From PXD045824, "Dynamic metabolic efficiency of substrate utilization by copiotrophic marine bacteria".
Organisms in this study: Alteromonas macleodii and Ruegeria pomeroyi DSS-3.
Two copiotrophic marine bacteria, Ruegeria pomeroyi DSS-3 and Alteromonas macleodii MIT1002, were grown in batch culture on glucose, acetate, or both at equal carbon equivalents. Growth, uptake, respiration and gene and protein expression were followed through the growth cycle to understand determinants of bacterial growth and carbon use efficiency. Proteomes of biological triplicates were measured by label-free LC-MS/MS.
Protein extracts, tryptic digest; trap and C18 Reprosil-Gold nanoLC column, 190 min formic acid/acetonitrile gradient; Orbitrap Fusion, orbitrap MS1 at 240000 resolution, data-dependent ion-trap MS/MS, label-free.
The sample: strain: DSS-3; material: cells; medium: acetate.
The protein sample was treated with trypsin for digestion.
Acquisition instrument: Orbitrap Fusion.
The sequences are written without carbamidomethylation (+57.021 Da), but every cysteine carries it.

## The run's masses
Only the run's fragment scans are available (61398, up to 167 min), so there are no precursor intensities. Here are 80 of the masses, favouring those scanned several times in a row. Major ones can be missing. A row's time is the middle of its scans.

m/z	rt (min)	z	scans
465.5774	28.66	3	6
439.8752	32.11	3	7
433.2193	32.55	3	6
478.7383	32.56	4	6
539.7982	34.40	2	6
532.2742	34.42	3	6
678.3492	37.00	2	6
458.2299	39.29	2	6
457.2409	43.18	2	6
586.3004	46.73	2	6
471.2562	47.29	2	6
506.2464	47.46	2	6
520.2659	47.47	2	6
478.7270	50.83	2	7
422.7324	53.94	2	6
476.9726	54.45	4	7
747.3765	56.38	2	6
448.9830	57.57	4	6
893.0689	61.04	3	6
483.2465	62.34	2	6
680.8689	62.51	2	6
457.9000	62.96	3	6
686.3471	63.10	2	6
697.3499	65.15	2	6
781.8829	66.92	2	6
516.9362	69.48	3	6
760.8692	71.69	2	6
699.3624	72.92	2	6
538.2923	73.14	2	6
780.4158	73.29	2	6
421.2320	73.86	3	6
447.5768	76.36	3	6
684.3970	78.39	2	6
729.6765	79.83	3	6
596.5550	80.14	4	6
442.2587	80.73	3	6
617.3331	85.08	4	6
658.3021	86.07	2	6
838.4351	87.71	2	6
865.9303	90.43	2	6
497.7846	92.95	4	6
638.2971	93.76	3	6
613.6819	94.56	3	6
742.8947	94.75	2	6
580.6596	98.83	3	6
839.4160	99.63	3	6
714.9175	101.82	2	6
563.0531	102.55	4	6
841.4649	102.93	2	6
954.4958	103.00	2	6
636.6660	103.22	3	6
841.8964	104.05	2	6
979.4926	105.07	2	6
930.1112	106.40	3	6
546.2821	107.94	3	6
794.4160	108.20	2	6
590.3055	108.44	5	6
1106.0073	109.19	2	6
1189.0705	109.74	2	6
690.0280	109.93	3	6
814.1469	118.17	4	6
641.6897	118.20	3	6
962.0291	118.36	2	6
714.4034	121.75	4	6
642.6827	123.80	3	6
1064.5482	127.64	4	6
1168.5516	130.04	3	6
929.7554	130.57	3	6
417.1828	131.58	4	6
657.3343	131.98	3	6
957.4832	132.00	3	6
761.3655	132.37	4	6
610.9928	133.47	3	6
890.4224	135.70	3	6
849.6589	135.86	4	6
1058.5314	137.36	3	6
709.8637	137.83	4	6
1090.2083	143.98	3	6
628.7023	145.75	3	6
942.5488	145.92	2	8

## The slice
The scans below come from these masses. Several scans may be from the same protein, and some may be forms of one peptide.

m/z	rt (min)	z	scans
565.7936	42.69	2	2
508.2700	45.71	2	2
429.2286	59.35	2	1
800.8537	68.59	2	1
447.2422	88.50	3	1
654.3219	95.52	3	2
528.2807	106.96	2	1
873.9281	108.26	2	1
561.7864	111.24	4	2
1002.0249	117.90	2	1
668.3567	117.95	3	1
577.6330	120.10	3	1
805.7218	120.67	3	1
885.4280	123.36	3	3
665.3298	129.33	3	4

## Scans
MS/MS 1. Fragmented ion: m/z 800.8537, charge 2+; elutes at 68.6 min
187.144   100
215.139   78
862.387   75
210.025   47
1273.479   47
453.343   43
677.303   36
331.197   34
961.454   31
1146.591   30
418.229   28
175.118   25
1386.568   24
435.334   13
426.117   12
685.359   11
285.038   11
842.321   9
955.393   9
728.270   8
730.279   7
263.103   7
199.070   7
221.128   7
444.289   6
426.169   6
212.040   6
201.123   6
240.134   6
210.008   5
Leading candidate: unknown

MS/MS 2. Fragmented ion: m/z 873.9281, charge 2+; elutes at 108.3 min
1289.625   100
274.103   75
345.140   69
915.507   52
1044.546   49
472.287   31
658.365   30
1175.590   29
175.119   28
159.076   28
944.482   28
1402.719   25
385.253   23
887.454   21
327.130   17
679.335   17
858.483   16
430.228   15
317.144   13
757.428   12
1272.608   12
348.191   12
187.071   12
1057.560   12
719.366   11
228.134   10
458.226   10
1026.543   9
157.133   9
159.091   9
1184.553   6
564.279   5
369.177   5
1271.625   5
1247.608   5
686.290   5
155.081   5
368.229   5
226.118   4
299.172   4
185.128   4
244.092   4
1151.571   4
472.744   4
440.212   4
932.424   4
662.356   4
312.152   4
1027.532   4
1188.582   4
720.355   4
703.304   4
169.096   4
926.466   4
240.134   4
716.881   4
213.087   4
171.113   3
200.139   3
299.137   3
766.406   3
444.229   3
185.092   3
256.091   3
Leading candidate: SADAINMEGTVWSPLR
Conf.: 0.99
What each peak is:
| m/z | ion |
|---|---|
| 157.133 | int(AI-CO) |
| 159.076 | b2 |
| 159.091 | Imm-W |
| 175.119 | y1 |
| 185.092 | int(SP) |
| 185.128 | int(AI) |
| 187.071 | int(AD) |
| 200.139 | int(IN-CO) |
| 228.134 | int(IN) |
| 256.091 | b3-H2O |
| 274.103 | b3 |
| 299.172 | int(AIN) |
| 317.144 | a4 |
| 327.130 | b4-H2O |
| 345.140 | b4 |
| 368.229 | y3-NH3 |
| 385.253 | y3 |
| 430.228 | a5 |
| 440.212 | b5-H2O |
| 458.226 | b5 |
| 472.287 | y4 |
| 658.365 | y5 |
| 703.304 | b7 |
| 757.428 | y6 |
| 858.483 | y7 |
| 915.507 | y8 |
| 1026.543 | y9-H2O |
| 1027.532 | y9-NH3 |
| 1044.546 | y9 |
| 1175.590 | y10 |
| 1271.625 | y11-H2O |
| 1272.608 | y11-NH3 |
| 1289.625 | y11 |
| 1402.719 | y12 |

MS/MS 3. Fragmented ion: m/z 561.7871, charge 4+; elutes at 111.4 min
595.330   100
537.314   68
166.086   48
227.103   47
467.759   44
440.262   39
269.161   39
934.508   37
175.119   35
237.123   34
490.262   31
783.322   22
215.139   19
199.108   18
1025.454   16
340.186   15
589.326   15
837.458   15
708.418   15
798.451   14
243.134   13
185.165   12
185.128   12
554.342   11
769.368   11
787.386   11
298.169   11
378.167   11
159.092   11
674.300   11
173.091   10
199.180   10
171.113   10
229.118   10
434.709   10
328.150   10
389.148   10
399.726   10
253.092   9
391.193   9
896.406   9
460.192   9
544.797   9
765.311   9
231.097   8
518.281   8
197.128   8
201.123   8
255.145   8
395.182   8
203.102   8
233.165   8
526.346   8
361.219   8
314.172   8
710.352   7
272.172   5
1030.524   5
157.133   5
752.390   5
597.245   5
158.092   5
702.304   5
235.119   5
Leading candidate: AWHDSWIELATPEIPHSVR
Conf.: 0.99
What each peak is:
| m/z | ion |
|---|---|
| 158.092 | y1-NH3 |
| 159.092 | Imm-W |
| 175.119 | y1 |
| 298.169 | y5(2+) |
| 314.172 | int(ELA) |
| 328.150 | int(TPE) |
| 340.186 | int(PEI) |
| 361.219 | y3 |
| 389.148 | int(DSW) |
| 395.182 | b3 |
| 467.759 | y8(2+) |
| 518.281 | y9(2+) |
| 544.797 | y10-H2O(2+) |
| 595.330 | y5 |
| 597.245 | b5 |
| 708.418 | y6 |
| 765.311 | b6-H2O |
| 783.322 | b6 |
| 837.458 | y7 |
| 896.406 | b7 |
| 934.508 | y8 |
| 1025.454 | b8 |

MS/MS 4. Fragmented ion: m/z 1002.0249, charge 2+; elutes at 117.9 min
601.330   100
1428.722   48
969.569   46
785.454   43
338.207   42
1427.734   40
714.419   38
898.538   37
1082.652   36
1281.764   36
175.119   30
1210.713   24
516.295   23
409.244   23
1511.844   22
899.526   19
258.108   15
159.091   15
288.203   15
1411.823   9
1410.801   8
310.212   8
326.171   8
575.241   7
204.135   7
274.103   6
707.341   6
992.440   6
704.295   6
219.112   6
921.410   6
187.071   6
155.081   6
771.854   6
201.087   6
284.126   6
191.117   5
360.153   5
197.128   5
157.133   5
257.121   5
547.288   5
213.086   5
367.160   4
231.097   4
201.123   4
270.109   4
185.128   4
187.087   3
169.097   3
Leading candidate: FASGETEAQLALALPSELR
Conf.: 0.99
What each peak is:
| m/z | ion |
|---|---|
| 157.133 | int(LA-CO) |
| 175.119 | y1 |
| 185.128 | int(LA) |
| 187.071 | int(GE) |
| 191.117 | a2 |
| 201.087 | int(EA) |
| 213.086 | int(ET-H2O) |
| 219.112 | b2 |
| 231.097 | int(ET) |
| 274.103 | int(SGE) |
| 288.203 | y2 |
| 575.241 | b6-H2O |
| 601.330 | y5 |
| 704.295 | b7-H2O |
| 714.419 | y6 |
| 785.454 | y7 |
| 898.538 | y8 |
| 921.410 | b9 |
| 969.569 | y9 |
| 1082.652 | y10 |
| 1210.713 | y11 |
| 1281.764 | y12 |
| 1410.801 | y13 |
| 1511.844 | y14 |

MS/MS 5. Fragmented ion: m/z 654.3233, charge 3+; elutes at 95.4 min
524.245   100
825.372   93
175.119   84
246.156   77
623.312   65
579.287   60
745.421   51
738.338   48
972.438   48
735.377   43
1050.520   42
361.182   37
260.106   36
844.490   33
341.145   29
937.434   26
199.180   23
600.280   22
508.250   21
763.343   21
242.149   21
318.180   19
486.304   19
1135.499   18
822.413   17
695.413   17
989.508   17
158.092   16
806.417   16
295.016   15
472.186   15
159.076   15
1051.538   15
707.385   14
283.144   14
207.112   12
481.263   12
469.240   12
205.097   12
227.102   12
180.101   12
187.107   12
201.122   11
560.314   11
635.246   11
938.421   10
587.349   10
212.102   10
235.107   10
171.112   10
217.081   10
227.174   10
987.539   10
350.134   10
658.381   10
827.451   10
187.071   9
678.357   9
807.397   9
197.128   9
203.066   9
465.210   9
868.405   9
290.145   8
Leading candidate: LLKPGGEMYFSDVYADR
Conf.: 0.90
What each peak is:
| m/z | ion |
|---|---|
| 158.092 | y1-NH3 |
| 175.119 | y1 |
| 199.180 | a2 |
| 212.102 | int(PGG) |
| 227.174 | b2 |
| 290.145 | y2 |
| 341.145 | int(PGGE) |
| 350.134 | int(FSD) |
| 361.182 | y3 |
| 472.186 | int(PGGEM) |
| 524.245 | y4 |
| 623.312 | y5 |
| 635.246 | int(PGGEMY) |
| 695.413 | b7 |
| 738.338 | y6 |
| 825.372 | y7 |
| 972.438 | y8 |
| 989.508 | b9 |
| 1135.499 | y9 |
Probable co-eluting peptide: LQFDM[Oxidation]SAETDAGVAFDAR (3+), giving b2 242.149, y2 246.156, y4 508.250, y5 579.287, y6 678.357, y7 735.377, y8 806.417

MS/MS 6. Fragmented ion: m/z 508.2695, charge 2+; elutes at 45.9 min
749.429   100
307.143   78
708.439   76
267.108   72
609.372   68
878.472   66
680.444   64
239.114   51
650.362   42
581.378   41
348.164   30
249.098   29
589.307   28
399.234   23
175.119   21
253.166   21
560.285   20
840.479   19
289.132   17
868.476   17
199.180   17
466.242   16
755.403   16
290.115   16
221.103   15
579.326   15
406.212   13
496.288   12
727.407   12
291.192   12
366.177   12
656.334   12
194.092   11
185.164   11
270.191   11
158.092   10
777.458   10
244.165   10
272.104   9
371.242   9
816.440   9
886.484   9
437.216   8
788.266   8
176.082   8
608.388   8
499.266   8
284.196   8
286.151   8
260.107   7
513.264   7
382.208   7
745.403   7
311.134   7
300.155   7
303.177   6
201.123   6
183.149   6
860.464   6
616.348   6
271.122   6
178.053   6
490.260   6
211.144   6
Leading candidate: HEVALYAGR
Conf.: 0.99
What each peak is:
| m/z | ion |
|---|---|
| 158.092 | y1-NH3 |
| 175.119 | y1 |
| 239.114 | a2 |
| 249.098 | b2-H2O |
| 267.108 | b2 |
| 284.196 | int(VAL) |
| 286.151 | y3-NH3 |
| 300.155 | int(EVA) |
| 303.177 | y3 |
| 348.164 | b3-H2O |
| 366.177 | b3 |
| 437.216 | b4 |
| 466.242 | y4 |
| 499.266 | precursor-H2O(2+) |
| 579.326 | y5 |
| 650.362 | y6 |
| 749.429 | y7 |
| 860.464 | y8-H2O |
| 878.472 | y8 |
Probable co-eluting peptide: LREPIVCK (2+), giving b2 270.191, y2 307.143, b3 399.234, y3 406.212, b4 496.288, b5 609.372, y5 616.348, b6 708.439

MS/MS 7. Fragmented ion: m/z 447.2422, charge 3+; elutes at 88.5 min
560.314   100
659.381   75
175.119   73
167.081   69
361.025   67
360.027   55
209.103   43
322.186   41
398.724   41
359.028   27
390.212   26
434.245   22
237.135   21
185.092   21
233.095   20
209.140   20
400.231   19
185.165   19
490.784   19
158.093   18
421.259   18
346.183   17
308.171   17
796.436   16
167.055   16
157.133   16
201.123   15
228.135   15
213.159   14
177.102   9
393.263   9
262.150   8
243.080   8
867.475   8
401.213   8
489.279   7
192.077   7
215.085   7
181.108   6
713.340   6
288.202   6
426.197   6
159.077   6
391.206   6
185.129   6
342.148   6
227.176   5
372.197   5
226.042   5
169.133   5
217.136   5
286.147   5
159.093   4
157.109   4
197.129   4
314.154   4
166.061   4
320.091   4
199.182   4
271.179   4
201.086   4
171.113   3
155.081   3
Leading candidate: EMVLAHVLTGNR
Conf.: 0.99
What each peak is:
| m/z | ion |
|---|---|
| 157.109 | y1-H2O |
| 158.093 | y1-NH3 |
| 175.119 | y1 |
| 233.095 | a2 |
| 243.080 | b2-H2O |
| 308.171 | int(AHV) |
| 322.186 | int(LAH) |
| 342.148 | b3-H2O |
| 346.183 | y3 |
| 390.212 | y7-NH3(2+) |
| 398.724 | y7(2+) |
| 434.245 | y8(2+) |
| 490.784 | y9(2+) |
| 560.314 | y5 |
| 659.381 | y6 |
| 796.436 | y7 |
| 867.475 | y8 |

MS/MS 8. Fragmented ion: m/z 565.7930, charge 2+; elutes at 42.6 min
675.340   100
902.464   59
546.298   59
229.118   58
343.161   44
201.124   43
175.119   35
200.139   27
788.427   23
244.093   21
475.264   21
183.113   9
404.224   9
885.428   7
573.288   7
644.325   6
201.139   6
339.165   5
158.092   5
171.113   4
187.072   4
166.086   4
Leading candidate: VENIEAAQTR
Conf.: 0.99
What each peak is:
| m/z | ion |
|---|---|
| 158.092 | y1-NH3 |
| 175.119 | y1 |
| 201.124 | a2 |
| 229.118 | b2 |
| 244.093 | int(EN) |
| 343.161 | b3 |
| 404.224 | y3 |
| 475.264 | y4 |
| 546.298 | y5 |
| 675.340 | y6 |
| 788.427 | y7 |
| 902.464 | y8 |

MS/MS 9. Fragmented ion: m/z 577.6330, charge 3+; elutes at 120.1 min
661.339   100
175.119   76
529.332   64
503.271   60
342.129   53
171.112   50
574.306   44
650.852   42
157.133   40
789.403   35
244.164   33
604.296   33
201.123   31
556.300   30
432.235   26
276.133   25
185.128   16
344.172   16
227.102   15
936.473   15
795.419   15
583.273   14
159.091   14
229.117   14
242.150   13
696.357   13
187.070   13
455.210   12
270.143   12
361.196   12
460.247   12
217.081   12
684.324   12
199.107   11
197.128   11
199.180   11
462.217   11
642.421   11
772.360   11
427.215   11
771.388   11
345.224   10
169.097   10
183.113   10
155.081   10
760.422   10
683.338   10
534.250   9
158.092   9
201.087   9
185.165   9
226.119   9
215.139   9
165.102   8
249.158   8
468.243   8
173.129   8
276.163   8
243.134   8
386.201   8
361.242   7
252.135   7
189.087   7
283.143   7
Leading candidate: LGAPEDLVFQSAAAWR
Conf.: 0.99
What each peak is:
| m/z | ion |
|---|---|
| 158.092 | y1-NH3 |
| 159.091 | Imm-W |
| 169.097 | int(AP) |
| 171.112 | b2 |
| 175.119 | y1 |
| 199.107 | int(PE-CO) |
| 201.123 | int(DL-CO) |
| 226.119 | int(GAP) |
| 227.102 | int(PE) |
| 229.117 | int(DL) |
| 242.150 | b3 |
| 252.135 | y4(2+) |
| 276.133 | int(FQ) |
| 342.129 | int(PED) |
| 344.172 | y2-NH3 |
| 361.196 | y2 |
| 386.201 | y7-H2O(2+) |
| 432.235 | y3 |
| 455.210 | int(PEDL) |
| 468.243 | b5 |
| 503.271 | y4 |
| 574.306 | y5 |
| 583.273 | b6 |
| 661.339 | y6 |
| 696.357 | b7 |
| 771.388 | y7-H2O |
| 772.360 | y7-NH3 |
| 789.403 | y7 |
| 795.419 | b8 |
| 936.473 | y8 |

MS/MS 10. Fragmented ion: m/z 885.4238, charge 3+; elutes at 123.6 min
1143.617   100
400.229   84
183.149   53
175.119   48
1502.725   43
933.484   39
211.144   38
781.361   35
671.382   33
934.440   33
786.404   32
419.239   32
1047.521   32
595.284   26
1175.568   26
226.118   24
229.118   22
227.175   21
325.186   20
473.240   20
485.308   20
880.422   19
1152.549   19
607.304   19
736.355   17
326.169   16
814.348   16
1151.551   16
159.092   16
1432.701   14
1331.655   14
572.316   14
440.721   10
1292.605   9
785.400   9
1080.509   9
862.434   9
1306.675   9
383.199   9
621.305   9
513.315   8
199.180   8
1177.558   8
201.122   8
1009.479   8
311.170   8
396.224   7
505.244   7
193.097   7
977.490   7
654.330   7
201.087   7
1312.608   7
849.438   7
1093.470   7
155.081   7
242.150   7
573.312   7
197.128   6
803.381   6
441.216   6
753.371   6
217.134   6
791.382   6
Leading candidate: HASADIWVEAAPLDAEQIEGMPFR selected as M+1
Conf.: 0.99
What each peak is:
| m/z | ion |
|---|---|
| 159.092 | Imm-W |
| 175.119 | y1 |
| 326.169 | int(PLD) |
| 419.239 | y3 |
| 440.721 | b8(2+) |
| 505.244 | b9(2+) |
| 595.284 | b6 |
| 607.304 | y5 |
| 736.355 | y6 |
| 753.371 | a7 |
| 781.361 | b7 |
| 849.438 | y7 |
| 862.434 | b8-H2O |
| 880.422 | b8 |
| 977.490 | y8 |
| 1009.479 | b9 |
| 1080.509 | b10 |
| 1151.551 | b11 |
| 1152.549 | b11 iso1 |
| 1177.558 | y10 |
| 1292.605 | y11 |
| 1502.725 | y13 |

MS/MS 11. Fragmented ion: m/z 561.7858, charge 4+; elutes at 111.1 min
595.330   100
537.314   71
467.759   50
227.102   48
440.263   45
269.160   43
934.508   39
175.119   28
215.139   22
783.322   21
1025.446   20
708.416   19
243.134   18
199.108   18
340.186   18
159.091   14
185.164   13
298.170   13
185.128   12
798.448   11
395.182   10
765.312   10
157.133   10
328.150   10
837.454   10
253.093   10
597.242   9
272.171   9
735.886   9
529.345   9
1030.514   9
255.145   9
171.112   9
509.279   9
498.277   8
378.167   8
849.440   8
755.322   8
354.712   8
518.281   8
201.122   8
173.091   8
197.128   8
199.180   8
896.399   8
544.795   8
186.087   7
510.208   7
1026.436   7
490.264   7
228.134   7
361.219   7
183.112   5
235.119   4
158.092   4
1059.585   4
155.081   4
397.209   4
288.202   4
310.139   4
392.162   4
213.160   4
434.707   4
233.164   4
The same precursor as scan 3 and at about the same time. Recurring here: scan 3's y3, y5, y5(2+), y6, y7, y8, y8(2+) and y9(2+).
Leading candidate: AWHDSWIELATPEIPHSVR
Conf.: 0.99
What each peak is:
| m/z | ion |
|---|---|
| 155.081 | int(AT-H2O) |
| 157.133 | int(LA-CO) |
| 158.092 | y1-NH3 |
| 159.091 | Imm-W |
| 171.112 | int(TP-CO) |
| 173.091 | int(AT) |
| 175.119 | y1 |
| 185.128 | int(LA) |
| 199.108 | int(TP) |
| 215.139 | int(IE-CO) |
| 227.102 | int(PE) |
| 235.119 | int(PH) |
| 243.134 | int(IE) |
| 253.093 | int(HD) |
| 298.170 | y5(2+) |
| 310.139 | int(TPE-H2O) |
| 328.150 | int(TPE) |
| 340.186 | int(PEI) |
| 354.712 | y6(2+) |
| 361.219 | y3 |
| 392.162 | b6(2+) |
| 395.182 | b3 |
| 467.759 | y8(2+) |
| 498.277 | y4 |
| 509.279 | y9-H2O(2+) |
| 510.208 | b4 |
| 518.281 | y9(2+) |
| 544.795 | y10-H2O(2+) |
| 595.330 | y5 |
| 597.242 | b5 |
| 708.416 | y6 |
| 755.322 | a6 |
| 765.312 | b6-H2O |
| 783.322 | b6 |
| 837.454 | y7 |
| 896.399 | b7 |
| 934.508 | y8 |
| 1025.446 | b8 |

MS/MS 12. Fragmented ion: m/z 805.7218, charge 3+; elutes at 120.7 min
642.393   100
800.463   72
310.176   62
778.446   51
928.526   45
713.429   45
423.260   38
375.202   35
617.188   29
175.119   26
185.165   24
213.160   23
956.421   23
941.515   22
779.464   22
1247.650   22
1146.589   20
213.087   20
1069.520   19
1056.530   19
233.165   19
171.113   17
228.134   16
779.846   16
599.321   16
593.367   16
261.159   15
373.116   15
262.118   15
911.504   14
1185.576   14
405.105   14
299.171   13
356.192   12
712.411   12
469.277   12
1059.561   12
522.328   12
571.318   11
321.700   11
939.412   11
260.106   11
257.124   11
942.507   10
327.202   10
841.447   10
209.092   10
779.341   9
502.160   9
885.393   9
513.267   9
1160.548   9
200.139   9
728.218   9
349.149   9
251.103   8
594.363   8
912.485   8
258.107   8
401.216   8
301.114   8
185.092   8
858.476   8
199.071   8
Leading candidate: LFNLAGLEPDCEDYGQAVIYK
Conf.: 0.99
What each peak is:
| m/z | ion |
|---|---|
| 233.165 | a2 |
| 257.124 | int(GQA) |
| 261.159 | b2 |
| 299.171 | int(NLA) |
| 310.176 | y2 |
| 349.149 | int(YGQ) |
| 356.192 | int(NLAG) |
| 373.116 | int(PDC) |
| 375.202 | b3 |
| 405.105 | int(DCE) |
| 423.260 | y3 |
| 502.160 | int(EPDC) |
| 522.328 | y4 |
| 593.367 | y5 |
| 599.321 | b6-NH3 |
| 617.188 | int(PDCED) |
| 778.446 | y7 |
| 779.341 | y13(2+) |
| 779.846 | y13(2+) iso1 |
| 841.447 | b8-NH3 |
| 858.476 | b8 |
| 941.515 | y8 |
| 1056.530 | y9 |
| 1185.576 | y10 |
Probable co-eluting peptide: VLNDAGEADALVTSMQSAPSGLLR (3+), giving y1 175.119, b2 213.160, b3 327.202, b5 513.267, y6 642.393, y7 713.429, y8 800.463, b9 885.393, y9 928.526, y10 1059.561, b11 1069.520, y11 1146.589

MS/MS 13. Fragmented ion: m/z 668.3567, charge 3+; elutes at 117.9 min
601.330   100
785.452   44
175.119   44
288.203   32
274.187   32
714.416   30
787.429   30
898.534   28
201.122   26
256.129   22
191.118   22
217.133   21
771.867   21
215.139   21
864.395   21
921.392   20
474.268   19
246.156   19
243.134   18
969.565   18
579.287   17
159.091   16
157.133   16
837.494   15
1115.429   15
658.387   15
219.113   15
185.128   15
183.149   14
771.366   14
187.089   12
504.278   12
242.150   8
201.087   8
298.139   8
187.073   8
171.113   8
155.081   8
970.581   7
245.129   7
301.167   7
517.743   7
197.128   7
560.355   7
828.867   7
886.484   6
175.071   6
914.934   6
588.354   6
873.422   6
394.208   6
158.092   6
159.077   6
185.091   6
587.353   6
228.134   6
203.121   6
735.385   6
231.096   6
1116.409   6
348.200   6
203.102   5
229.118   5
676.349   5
Same neutral mass as scan 4, in a different charge state and at about the same time. The peaks in common include scan 4's b9, y1, y2, y5, y6, y7, y8 and y9.
Leading candidate: FASGETEAQLALALPSELR
Conf.: 0.90
What each peak is:
| m/z | ion |
|---|---|
| 158.092 | y1-NH3 |
| 175.119 | y1 |
| 191.118 | a2 |
| 219.113 | b2 |
| 288.203 | y2 |
| 301.167 | y5(2+) |
| 504.278 | y4 |
| 601.330 | y5 |
| 714.416 | y6 |
| 785.452 | y7 |
| 898.534 | y8 |
| 921.392 | b9 |
| 969.565 | y9 |

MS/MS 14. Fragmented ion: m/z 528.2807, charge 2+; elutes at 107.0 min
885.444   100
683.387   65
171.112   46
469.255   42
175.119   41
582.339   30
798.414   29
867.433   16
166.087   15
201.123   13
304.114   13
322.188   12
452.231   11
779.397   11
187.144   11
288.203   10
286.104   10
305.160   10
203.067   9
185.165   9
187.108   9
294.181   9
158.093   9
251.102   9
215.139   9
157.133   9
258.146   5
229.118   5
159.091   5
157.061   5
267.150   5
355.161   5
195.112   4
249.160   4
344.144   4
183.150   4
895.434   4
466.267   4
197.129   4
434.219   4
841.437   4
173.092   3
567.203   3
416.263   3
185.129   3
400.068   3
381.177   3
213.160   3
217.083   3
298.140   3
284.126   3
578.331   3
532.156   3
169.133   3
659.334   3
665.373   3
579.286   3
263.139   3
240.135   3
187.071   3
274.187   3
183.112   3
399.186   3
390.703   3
Leading candidate: GLSDTLFFR
Conf.: 0.99
What each peak is:
| m/z | ion |
|---|---|
| 158.093 | y1-NH3 |
| 171.112 | b2 |
| 175.119 | y1 |
| 183.112 | int(LS-H2O) |
| 187.144 | int(TL-CO) |
| 197.129 | int(TL-H2O) |
| 201.123 | int(LS) |
| 203.067 | int(SD) |
| 215.139 | int(TL) |
| 217.083 | int(DT) |
| 240.135 | b3-H2O |
| 258.146 | b3 |
| 286.104 | int(SDT-H2O) |
| 304.114 | int(SDT) |
| 305.160 | y2-NH3 |
| 322.188 | y2 |
| 355.161 | b4-H2O |
| 390.703 | y6-H2O(2+) |
| 434.219 | y7-H2O(2+) |
| 452.231 | y3-NH3 |
| 469.255 | y3 |
| 582.339 | y4 |
| 665.373 | y5-H2O |
| 683.387 | y5 |
| 798.414 | y6 |
| 867.433 | y7-H2O |
| 885.444 | y7 |

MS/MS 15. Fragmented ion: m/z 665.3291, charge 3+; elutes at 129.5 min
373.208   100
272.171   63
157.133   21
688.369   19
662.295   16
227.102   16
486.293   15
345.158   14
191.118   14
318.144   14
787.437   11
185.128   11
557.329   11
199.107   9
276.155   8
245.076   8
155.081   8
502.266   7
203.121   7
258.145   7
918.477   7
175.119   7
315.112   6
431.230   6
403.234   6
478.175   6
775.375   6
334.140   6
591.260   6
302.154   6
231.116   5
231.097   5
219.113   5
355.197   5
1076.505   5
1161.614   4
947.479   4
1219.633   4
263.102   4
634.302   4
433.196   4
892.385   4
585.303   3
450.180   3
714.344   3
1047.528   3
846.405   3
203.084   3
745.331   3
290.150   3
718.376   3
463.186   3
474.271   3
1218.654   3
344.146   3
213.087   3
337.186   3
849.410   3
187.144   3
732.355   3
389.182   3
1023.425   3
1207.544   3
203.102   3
Leading candidate: unidentified

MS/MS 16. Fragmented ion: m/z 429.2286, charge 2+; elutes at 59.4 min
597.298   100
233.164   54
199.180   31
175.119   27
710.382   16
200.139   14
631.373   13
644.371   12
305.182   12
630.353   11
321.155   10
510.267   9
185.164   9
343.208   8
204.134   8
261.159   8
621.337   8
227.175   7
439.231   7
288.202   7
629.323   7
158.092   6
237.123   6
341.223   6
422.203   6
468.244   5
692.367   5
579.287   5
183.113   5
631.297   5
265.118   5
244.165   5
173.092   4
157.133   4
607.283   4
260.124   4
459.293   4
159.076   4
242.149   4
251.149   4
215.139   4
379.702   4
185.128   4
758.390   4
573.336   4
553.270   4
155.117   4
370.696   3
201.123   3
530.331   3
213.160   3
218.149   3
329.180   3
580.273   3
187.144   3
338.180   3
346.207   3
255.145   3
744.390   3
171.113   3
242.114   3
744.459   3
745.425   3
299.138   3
Leading candidate: FLSATYR
Conf.: 0.99
What each peak is:
| m/z | ion |
|---|---|
| 158.092 | y1-NH3 |
| 159.076 | int(SA) |
| 173.092 | int(AT) |
| 175.119 | y1 |
| 183.113 | int(LS-H2O) |
| 201.123 | int(LS) |
| 233.164 | a2 |
| 237.123 | int(TY-CO) |
| 242.114 | int(SAT-H2O) |
| 260.124 | int(SAT) |
| 261.159 | b2 |
| 265.118 | int(TY) |
| 321.155 | y2-NH3 |
| 338.180 | y2 |
| 422.203 | y3-NH3 |
| 439.231 | y3 |
| 510.267 | y4 |
| 579.287 | y5-H2O |
| 580.273 | y5-NH3 |
| 597.298 | y5 |
| 692.367 | y6-H2O |
| 710.382 | y6 |

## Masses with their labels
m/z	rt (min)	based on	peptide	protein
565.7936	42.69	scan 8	VENIEAAQTR	HAD-superfamily hydrolase, subfamily IA, variant 1 family protein (Q5LLU9)
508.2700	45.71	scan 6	HEVALYAGR	N-terminal double-transmembrane domain protein (Q5LWT0)
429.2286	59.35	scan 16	FLSATYR	Arsenite methyltransferase (Q5LQ06)
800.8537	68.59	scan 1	unknown	-
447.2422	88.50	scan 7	EMVLAHVLTGNR	N-terminal double-transmembrane domain protein (Q5LWT0)
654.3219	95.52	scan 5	LLKPGGEMYFSDVYADR	Arsenite methyltransferase (Q5LQ06)
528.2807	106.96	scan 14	GLSDTLFFR	N-terminal double-transmembrane domain protein (Q5LWT0)
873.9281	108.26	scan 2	SADAINMEGTVWSPLR	N-terminal double-transmembrane domain protein (Q5LWT0)
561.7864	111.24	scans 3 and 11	AWHDSWIELATPEIPHSVR	HAD-superfamily hydrolase, subfamily IA, variant 1 family protein (Q5LLU9)
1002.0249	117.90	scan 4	FASGETEAQLALALPSELR	N-terminal double-transmembrane domain protein (Q5LWT0)
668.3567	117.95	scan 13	FASGETEAQLALALPSELR	N-terminal double-transmembrane domain protein (Q5LWT0)
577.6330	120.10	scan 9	LGAPEDLVFQSAAAWR	N-terminal double-transmembrane domain protein (Q5LWT0)
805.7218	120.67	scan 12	LFNLAGLEPDCEDYGQAVIYK	Arsenite methyltransferase (Q5LQ06)
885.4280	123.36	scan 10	HASADIWVEAAPLDAEQIEGMPFR selected as M+1	N-terminal double-transmembrane domain protein (Q5LWT0)
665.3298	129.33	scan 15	unknown	-

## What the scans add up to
- Scans 2, 4, 6, 7, 9, 10, 13 and 14: 7 peptides of N-terminal double-transmembrane domain protein (SPO0137, Q5LWT0). These scans cover residues 135-150, 269-287, 314-322, 526-541, 679-690, 702-710 and 820-843 of its 920 residues.
- Scans 3, 8 and 11: 2 peptides of HAD-superfamily hydrolase, subfamily IA, variant 1 family protein (SPO3822, Q5LLU9). These scans cover residues 74-92 and 168-177 of its 206 residues.
- Scans 5, 12 and 16: 3 peptides of Arsenite methyltransferase (SPO2690, Q5LQ06). These scans cover residues 166-182 and 244-271 of its 351 residues.